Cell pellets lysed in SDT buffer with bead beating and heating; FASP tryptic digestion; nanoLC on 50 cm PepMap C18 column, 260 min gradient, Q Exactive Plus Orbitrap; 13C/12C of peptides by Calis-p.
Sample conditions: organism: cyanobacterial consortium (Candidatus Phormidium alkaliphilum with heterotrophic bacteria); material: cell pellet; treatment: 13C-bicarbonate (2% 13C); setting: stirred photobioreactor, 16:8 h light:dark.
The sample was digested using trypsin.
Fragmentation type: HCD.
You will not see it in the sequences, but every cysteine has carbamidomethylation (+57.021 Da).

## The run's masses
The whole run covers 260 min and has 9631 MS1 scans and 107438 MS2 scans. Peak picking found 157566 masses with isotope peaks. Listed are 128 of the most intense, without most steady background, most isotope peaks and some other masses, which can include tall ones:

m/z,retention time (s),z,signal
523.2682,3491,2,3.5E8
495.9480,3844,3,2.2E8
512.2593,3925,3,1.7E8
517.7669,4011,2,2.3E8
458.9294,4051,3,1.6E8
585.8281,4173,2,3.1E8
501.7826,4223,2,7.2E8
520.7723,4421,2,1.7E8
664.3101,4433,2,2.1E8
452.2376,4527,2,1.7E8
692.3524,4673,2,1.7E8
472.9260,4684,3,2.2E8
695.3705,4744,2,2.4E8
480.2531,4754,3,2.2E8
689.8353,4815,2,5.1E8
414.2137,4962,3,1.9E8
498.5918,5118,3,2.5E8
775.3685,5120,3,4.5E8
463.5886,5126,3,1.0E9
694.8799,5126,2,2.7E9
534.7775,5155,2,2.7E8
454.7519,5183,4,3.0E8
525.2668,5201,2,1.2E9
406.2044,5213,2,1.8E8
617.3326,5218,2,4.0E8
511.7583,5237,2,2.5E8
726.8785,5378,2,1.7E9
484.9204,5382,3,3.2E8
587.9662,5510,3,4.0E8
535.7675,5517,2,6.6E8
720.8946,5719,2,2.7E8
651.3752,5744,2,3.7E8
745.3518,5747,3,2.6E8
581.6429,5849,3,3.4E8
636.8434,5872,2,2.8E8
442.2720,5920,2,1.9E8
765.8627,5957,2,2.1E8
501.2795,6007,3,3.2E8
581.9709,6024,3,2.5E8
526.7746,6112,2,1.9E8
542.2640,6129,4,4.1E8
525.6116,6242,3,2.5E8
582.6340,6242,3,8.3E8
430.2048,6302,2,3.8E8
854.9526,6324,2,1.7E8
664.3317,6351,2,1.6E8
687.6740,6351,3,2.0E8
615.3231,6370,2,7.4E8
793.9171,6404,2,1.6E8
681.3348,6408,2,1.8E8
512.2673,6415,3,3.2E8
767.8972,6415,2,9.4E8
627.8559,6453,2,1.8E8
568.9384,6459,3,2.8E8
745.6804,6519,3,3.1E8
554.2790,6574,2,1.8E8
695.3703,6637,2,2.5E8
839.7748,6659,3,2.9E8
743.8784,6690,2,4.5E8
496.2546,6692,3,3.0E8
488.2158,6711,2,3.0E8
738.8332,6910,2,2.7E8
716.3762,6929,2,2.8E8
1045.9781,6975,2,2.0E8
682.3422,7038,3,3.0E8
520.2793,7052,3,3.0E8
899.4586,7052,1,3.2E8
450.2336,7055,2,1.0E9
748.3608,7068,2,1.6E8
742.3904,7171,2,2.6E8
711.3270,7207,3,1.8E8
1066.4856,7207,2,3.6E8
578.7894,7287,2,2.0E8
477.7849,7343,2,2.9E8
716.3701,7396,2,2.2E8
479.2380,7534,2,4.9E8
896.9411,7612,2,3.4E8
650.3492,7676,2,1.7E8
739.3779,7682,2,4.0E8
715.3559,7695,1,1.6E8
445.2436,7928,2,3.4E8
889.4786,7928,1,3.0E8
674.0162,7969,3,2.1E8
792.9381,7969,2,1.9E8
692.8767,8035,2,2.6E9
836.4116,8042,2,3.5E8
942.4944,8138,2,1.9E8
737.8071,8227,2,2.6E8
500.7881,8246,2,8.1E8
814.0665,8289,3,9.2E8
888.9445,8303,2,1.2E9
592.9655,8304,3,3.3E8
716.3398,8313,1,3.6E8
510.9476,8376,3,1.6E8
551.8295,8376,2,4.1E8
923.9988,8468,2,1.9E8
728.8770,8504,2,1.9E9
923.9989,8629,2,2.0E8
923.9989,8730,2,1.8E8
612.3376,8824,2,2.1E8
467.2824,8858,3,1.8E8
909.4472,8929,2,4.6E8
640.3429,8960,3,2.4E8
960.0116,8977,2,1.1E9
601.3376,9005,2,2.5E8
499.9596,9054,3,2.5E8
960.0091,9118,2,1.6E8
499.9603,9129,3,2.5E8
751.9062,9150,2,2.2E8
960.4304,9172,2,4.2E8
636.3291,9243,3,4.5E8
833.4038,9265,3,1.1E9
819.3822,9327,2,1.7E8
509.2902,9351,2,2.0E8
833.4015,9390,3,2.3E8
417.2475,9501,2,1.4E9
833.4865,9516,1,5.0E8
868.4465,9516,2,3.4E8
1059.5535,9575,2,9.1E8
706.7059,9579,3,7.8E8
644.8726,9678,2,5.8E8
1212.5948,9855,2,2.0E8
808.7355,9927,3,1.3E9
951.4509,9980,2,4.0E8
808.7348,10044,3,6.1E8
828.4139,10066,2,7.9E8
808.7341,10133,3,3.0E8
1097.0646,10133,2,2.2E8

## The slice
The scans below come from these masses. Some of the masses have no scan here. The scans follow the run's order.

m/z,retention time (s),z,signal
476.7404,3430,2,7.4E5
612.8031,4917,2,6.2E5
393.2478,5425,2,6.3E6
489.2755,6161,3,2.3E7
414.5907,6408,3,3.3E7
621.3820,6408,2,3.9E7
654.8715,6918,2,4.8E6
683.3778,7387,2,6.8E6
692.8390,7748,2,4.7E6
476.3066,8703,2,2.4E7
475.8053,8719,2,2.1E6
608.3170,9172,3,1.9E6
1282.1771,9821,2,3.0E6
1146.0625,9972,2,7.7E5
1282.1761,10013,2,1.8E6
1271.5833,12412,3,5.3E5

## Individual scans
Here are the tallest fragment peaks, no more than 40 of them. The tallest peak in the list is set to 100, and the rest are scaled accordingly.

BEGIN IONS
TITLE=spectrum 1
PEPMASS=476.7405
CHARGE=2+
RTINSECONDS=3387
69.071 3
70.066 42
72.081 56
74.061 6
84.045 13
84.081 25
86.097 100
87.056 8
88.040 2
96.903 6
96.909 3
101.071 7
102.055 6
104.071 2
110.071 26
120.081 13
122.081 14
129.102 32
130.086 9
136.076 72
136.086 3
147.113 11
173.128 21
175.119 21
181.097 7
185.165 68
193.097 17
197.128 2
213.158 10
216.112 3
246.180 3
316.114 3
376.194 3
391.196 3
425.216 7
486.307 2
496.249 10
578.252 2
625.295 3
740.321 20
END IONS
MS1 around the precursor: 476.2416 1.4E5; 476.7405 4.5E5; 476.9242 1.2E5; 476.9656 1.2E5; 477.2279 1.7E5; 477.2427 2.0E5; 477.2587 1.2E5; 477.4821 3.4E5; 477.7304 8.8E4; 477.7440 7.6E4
Sequence: LVDEAYSR (confidence 99%)
What each peak is: imm L/I = 86.097; imm Y = 136.076; a2+ = 185.165; imm V = 72.081; y1+ = 175.119; y6+ = 740.321; imm E-H2O = 84.045; y4+ = 496.249; b2+ = 213.158; y3+ = 425.216; imm E = 102.055; y5+ = 625.295; internal-DEA = 316.114; imm D = 88.040

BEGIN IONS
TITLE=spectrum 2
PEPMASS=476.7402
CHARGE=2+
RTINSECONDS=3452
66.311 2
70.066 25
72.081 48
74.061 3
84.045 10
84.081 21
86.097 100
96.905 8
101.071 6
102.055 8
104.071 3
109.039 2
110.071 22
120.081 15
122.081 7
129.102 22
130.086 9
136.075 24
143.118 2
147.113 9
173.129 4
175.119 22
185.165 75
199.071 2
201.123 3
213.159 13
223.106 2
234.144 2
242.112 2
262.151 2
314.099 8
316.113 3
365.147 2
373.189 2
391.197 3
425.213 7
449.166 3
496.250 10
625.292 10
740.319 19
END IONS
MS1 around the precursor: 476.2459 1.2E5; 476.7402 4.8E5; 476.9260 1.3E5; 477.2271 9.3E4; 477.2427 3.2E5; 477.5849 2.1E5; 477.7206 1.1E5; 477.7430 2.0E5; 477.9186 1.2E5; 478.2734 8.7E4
The same precursor as scan 1. The peaks in common include scan 1's b2+, y1+, y3+, y4+, y5+ and y6+.
Sequence: LVDEAYSR (confidence 99%)
What each peak is: imm L/I = 86.097; a2+ = 185.165; imm V = 72.081; imm Y = 136.075; y1+ = 175.119; y6+ = 740.319; b2+ = 213.159; y4+ = 496.250; y5+ = 625.292; imm E-H2O = 84.045; imm E = 102.055; y3+ = 425.213; internal-DEA = 316.113; y2+ = 262.151

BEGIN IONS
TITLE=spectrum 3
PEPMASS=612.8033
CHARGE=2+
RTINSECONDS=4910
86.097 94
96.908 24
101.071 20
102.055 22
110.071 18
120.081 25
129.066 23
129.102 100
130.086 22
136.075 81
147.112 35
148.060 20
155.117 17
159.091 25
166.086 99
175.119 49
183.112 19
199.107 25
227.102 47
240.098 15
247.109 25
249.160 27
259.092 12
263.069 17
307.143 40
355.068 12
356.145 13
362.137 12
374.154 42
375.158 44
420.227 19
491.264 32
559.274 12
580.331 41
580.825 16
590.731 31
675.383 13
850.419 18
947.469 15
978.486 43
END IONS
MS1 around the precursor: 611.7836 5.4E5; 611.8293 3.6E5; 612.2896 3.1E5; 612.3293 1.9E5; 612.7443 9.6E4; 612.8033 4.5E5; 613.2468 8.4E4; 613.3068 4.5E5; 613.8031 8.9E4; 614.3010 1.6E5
Sequence: VM(+15.99)DSTAIALCK (confidence 99%)
What each peak is: y1-H2O+ = 129.102; imm L/I = 86.097; y9+ = 978.486; y2+ = 307.143; y1+ = 147.112; y4+ = 491.264; b2+ = 247.109; y1-NH3+ = 130.086; b2-CH4SO+ = 183.112; y3+ = 420.227; y6+ = 675.383; b3+ = 362.137

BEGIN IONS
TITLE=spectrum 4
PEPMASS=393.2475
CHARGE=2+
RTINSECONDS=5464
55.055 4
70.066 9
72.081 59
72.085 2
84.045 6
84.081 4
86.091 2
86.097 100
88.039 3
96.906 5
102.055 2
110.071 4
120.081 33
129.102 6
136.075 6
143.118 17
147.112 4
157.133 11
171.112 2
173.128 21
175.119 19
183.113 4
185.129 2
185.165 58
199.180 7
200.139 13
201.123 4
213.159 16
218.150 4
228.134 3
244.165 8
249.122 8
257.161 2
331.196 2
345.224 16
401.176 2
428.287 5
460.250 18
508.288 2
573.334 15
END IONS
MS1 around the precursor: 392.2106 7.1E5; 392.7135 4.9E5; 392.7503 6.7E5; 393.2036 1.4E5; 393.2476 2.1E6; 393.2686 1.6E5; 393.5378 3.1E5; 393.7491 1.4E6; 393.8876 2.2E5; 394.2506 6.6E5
Sequence: VLIDAVR (confidence 55%); or anything else (confidence 45%)
What each peak is: imm L/I = 86.097; imm V = 72.081; a2+ = 185.165; y1+ = 175.119; y4+ = 460.250; internal-AV-CO = 143.118; y3+ = 345.224; b2+ = 213.159; y5+ = 573.334; imm D = 88.039; y2-NH3+ = 257.161; internal-AV = 171.112

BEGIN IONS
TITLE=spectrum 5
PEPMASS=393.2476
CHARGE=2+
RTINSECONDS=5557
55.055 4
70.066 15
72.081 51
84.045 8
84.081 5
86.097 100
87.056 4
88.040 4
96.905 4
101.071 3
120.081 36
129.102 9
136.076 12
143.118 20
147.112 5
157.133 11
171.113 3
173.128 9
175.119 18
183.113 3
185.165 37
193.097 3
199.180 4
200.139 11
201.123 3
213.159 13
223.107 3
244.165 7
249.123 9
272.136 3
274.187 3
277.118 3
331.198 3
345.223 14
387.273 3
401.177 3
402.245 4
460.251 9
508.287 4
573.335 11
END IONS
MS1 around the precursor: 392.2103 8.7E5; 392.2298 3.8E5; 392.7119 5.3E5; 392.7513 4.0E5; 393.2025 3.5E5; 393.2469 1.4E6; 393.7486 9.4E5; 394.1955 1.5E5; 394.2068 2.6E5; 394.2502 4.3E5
Sequence: VLIDAVR (confidence 80%); or anything else (confidence 20%)
What each peak is: imm L/I = 86.097; imm V = 72.081; a2+ = 185.165; internal-AV-CO = 143.118; y1+ = 175.119; y3+ = 345.223; b2+ = 213.159; y5+ = 573.335; y4+ = 460.251; imm D = 88.040; internal-AV = 171.113; y2+ = 274.187

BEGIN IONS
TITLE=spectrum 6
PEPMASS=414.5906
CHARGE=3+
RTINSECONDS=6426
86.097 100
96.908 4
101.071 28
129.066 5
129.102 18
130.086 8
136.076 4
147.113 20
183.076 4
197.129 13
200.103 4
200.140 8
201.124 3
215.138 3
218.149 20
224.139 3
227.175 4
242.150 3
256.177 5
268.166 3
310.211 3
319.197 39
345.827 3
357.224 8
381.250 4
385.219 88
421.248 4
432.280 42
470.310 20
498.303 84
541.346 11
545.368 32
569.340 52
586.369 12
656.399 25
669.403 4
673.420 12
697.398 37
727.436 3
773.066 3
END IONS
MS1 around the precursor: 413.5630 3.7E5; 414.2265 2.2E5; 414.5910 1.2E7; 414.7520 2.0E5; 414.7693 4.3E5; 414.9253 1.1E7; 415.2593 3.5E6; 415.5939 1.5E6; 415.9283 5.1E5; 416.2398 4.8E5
Sequence: RVEIAQILTAK (confidence 99%)
What each peak is: imm L/I = 86.097; b3+ = 385.219; b4+ = 498.303; b5+ = 569.340; y4+ = 432.280; y3+ = 319.197; b6+ = 697.398; y5+ = 545.368; imm Q = 101.071; y6-NH3+ = 656.399; a4+ = 470.310; y1+ = 147.113; y2+ = 218.149; y1-H2O+ = 129.102; internal-LT-H2O = 197.129; y6+ = 673.420; a5+ = 541.346; y1-NH3+ = 130.086; y2-H2O+ = 200.140; a3+ = 357.224; b2+ = 256.177; internal-AQ = 200.103; a6+ = 669.403; internal-IL = 227.175; y7-NH3+ = 727.436; internal-QI = 242.150; internal-LT = 215.138; y2-NH3+ = 201.124

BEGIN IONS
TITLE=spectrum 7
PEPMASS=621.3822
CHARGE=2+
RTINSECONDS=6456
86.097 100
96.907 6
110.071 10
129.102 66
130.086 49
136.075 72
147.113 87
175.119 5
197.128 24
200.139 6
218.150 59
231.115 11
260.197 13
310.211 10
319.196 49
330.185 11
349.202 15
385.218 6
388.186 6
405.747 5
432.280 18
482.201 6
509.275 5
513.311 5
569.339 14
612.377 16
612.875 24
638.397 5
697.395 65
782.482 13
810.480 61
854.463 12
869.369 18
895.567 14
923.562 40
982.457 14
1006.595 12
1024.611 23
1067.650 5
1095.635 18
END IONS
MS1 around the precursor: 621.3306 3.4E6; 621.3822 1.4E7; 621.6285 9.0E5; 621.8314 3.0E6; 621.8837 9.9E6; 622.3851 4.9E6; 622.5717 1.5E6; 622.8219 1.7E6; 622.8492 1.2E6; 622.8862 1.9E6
The same neutral mass as scan 6, in a different charge state. Shared peaks include scan 6's b3+, b5+, b6+, y1+, y2+, y3+ and y4+.
Sequence: RVEIAQILTAK (confidence 99%)
What each peak is: imm L/I = 86.097; y1+ = 147.113; y1-H2O+ = 129.102; b6+ = 697.395; b7+ = 810.480; y2+ = 218.150; y1-NH3+ = 130.086; y3+ = 319.196; b8+ = 923.562; b9+ = 1024.611; y4+ = 432.280; parent-H2O++ = 612.377; b6++ = 349.202; b5+ = 569.339; a8+ = 895.567; a7+ = 782.482; b9-H2O+ = 1006.595; b3+ = 385.218; y2-H2O+ = 200.139; y10-H2O+ = 1067.650; b7++ = 405.747

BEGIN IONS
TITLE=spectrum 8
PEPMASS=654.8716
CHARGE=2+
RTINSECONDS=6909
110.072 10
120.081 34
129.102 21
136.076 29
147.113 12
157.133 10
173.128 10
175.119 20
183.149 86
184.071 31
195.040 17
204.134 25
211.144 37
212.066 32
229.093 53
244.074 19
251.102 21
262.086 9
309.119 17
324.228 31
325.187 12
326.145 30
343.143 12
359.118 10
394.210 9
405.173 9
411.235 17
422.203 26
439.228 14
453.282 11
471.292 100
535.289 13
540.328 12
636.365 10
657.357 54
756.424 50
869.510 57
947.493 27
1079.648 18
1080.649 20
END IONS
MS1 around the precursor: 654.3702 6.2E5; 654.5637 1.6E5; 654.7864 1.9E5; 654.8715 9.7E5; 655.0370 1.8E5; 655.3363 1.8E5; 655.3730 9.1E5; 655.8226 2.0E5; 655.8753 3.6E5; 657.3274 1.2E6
Sequence: NNPILVGEPGIGK selected as M+1 (confidence 99%)
What each peak is: y5+ = 471.292; internal-PI-CO = 183.149; y9+ = 869.510; y7+ = 657.357; b2+ = 229.093; y8+ = 756.424; internal-PI = 211.144; b2-NH3+ = 212.066; internal-PIL = 324.228; b3+ = 326.145; b4-NH3+ = 422.203; y2+ = 204.134; y1-H2O+ = 129.102; y11+ iso1 = 1080.649; y11+ = 1079.648; a4+ = 411.235; b3-NH3+ = 309.119; b4+ = 439.228; b5-NH3+ = 535.289; y1+ = 147.113; y11++ = 540.328; internal-NPI = 325.187

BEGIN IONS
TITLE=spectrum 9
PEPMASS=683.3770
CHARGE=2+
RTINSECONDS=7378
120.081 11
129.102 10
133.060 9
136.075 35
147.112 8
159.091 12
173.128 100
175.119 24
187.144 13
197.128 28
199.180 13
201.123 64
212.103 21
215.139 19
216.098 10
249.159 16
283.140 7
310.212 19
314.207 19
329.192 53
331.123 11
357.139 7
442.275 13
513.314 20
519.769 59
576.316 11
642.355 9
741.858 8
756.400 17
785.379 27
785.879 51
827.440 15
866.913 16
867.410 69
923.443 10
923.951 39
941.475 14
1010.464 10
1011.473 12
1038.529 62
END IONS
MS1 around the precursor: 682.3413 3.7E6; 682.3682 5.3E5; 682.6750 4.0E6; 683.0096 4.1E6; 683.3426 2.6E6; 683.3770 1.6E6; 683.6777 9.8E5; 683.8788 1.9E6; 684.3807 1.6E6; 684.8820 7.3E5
Sequence: LTLPNANEALPGR (confidence 99%)
What each peak is: y10+ = 1038.529; y10++ = 519.769; y3+ = 329.192; b2-H2O+ = 197.128; y1+ = 175.119; y5+ = 513.314; b3-H2O+ = 310.212; b2+ = 215.139; y7+ = 756.400; y8+ = 827.440; y9+ = 941.475; a2+ = 187.144; y4+ = 442.275; y11++ = 576.316; y6+ = 642.355; internal-PNA = 283.140

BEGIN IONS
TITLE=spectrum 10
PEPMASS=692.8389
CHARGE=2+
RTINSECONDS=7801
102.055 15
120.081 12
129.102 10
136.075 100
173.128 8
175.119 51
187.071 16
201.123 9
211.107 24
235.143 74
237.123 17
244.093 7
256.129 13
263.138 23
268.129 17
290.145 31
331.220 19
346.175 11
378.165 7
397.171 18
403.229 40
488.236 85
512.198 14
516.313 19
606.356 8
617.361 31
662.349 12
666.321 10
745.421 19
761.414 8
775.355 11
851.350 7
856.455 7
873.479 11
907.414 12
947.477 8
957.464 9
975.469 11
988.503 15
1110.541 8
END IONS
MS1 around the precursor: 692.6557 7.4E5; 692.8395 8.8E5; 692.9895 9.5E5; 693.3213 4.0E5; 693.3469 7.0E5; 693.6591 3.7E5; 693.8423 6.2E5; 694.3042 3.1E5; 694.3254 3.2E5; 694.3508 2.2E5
Sequence: SSVYDAVSASLER selected as M+1 (confidence 80%); or anything else (confidence 20%)
What each peak is: imm Y = 136.075; y1+ = 175.119; imm E = 102.055; b3-H2O+ = 256.129; y6+ = 662.349; y9+ = 947.477; y7+ = 761.414; y10+ = 1110.541; internal-VYD = 378.165

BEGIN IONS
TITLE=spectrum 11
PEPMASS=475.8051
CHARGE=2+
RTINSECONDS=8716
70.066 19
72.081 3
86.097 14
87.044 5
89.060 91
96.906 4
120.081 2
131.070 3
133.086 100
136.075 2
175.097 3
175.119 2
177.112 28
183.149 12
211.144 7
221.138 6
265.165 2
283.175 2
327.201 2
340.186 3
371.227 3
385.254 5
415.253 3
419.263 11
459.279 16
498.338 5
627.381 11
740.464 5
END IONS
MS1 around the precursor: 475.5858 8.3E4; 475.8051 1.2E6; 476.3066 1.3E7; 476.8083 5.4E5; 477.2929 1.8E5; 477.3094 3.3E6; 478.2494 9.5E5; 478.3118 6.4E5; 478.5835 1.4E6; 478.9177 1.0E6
Sequence: IPLEIPLR (confidence 99%)
What each peak is: imm P = 70.066; imm L/I = 86.097; a2+ = 183.149; y7++ = 419.263; y5+ = 627.381; b2+ = 211.144; y3+ = 385.254; y6+ = 740.464; y4+ = 498.338; internal-PLE = 340.186; y1+ = 175.119

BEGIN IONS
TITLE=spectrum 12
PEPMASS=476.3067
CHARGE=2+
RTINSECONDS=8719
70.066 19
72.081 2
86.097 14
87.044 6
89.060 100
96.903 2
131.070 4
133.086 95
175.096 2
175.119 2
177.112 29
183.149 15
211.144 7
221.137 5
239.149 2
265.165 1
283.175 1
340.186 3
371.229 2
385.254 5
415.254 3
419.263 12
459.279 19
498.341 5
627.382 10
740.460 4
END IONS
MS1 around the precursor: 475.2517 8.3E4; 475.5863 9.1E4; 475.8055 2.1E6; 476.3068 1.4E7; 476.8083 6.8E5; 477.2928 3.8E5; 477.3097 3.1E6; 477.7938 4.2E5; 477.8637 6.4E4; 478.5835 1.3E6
Sequence: IPLEIPLR selected as M+1 (confidence 99%)
What each peak is: imm P = 70.066; a2+ = 183.149; imm L/I = 86.097; y7++ = 419.263; y5+ = 627.382; b2+ = 211.144; y4+ = 498.341; y3+ = 385.254; y6+ = 740.460; internal-PLE = 340.186; y1+ = 175.119

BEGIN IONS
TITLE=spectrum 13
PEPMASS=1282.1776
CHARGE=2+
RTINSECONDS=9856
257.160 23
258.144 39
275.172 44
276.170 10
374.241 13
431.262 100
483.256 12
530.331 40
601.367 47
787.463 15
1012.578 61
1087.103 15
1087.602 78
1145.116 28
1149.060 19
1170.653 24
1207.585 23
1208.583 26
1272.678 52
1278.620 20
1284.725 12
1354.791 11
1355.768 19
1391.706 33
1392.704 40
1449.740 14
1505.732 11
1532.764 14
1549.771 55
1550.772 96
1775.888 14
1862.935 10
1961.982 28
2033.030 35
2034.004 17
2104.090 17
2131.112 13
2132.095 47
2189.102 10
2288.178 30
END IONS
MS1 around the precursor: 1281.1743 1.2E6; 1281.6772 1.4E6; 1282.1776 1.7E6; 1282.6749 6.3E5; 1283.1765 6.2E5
Sequence: CLNGLKETYLALGTPGSSVAVGVQK selected as M+1 (confidence 85%); or CLN(+0.98)GLKETYLALGTPGSSVAVGVQK (confidence 5%)
The 1 Da shift has two readings: isotope or deamidation.
What each peak is (best match): y4+ = 431.262; parent-H2O++ = 1272.678; b21+ = 2132.095; y6+ = 601.367; y2+ = 275.172; y5+ = 530.331; y2-NH3+ = 258.144; b20+ = 2033.030; b23+ = 2288.178; y23++ = 1145.116; b19+ = 1961.982; y2-H2O+ = 257.160; a21+ = 2104.090; y8+ = 787.463; b17+ = 1775.888; y3+ = 374.241; b22+ = 2189.102; b18+ = 1862.935

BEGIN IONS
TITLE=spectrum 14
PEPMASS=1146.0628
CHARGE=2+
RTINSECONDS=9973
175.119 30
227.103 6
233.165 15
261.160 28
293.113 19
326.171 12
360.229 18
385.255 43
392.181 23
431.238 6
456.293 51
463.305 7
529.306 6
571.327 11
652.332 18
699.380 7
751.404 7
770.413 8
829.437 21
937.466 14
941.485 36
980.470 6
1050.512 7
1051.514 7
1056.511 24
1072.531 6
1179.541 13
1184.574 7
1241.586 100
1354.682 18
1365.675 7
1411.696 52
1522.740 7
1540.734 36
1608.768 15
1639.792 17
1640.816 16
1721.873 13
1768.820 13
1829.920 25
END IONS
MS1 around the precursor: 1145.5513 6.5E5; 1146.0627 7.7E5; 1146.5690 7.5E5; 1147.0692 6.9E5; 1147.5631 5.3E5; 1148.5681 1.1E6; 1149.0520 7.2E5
Sequence: not identified

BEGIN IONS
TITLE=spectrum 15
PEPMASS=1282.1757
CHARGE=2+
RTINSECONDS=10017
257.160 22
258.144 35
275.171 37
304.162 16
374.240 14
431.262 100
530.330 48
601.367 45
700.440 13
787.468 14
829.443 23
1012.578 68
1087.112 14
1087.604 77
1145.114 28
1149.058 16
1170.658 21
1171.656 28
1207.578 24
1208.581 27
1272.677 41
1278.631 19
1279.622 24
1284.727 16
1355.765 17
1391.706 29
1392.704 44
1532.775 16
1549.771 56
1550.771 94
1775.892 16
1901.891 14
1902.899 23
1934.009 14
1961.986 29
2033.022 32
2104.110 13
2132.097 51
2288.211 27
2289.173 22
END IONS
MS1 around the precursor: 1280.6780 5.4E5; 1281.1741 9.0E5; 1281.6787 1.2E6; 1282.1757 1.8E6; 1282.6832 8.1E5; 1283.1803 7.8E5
Sequence: CLN(+0.98)GLKETYLALGTPGSSVAVGVQK (confidence 50%); or CLNGLKETYLALGTPGSSVAVGVQK selected as M+1 (confidence 40%)
The 1 Da shift has two readings: isotope or deamidation.
What each peak is (best match): y4+ = 431.262; y5+ = 530.330; y6+ = 601.367; y2+ = 275.171; y2-NH3+ = 258.144; b23+ = 2289.173; y2-H2O+ = 257.160; y8+ = 787.468; y3+ = 374.240; y7+ = 700.440

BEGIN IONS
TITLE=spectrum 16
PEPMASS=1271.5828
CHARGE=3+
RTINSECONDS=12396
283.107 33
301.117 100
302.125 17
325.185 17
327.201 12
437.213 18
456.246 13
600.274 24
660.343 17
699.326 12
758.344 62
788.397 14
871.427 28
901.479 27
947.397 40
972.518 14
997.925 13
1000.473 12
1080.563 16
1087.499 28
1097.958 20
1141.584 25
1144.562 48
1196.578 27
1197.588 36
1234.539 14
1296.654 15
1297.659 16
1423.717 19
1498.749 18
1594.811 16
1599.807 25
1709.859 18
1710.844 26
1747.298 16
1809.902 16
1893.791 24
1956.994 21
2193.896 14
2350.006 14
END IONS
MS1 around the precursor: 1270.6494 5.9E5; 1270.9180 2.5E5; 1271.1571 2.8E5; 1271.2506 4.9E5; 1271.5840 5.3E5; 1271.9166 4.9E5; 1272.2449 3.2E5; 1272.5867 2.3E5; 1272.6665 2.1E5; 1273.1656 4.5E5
Sequence: no confident match

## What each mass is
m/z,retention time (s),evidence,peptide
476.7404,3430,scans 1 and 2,LVDEAYSR
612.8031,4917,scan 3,VM(+15.99)DSTAIALCK
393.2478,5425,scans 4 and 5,VLIDAVR (uncertain)
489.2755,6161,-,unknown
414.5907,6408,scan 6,RVEIAQILTAK
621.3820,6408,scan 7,RVEIAQILTAK
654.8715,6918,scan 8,NNPILVGEPGIGK selected as M+1
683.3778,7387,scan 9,LTLPNANEALPGR
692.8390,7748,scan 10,SSVYDAVSASLER selected as M+1 (uncertain)
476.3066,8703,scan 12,IPLEIPLR selected as M+1
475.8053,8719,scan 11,IPLEIPLR
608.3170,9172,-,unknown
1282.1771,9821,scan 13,CLNGLKETYLALGTPGSSVAVGVQK selected as M+1
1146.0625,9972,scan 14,unknown
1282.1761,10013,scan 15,CLN(+0.98)GLKETYLALGTPGSSVAVGVQK (uncertain)
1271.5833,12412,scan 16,unknown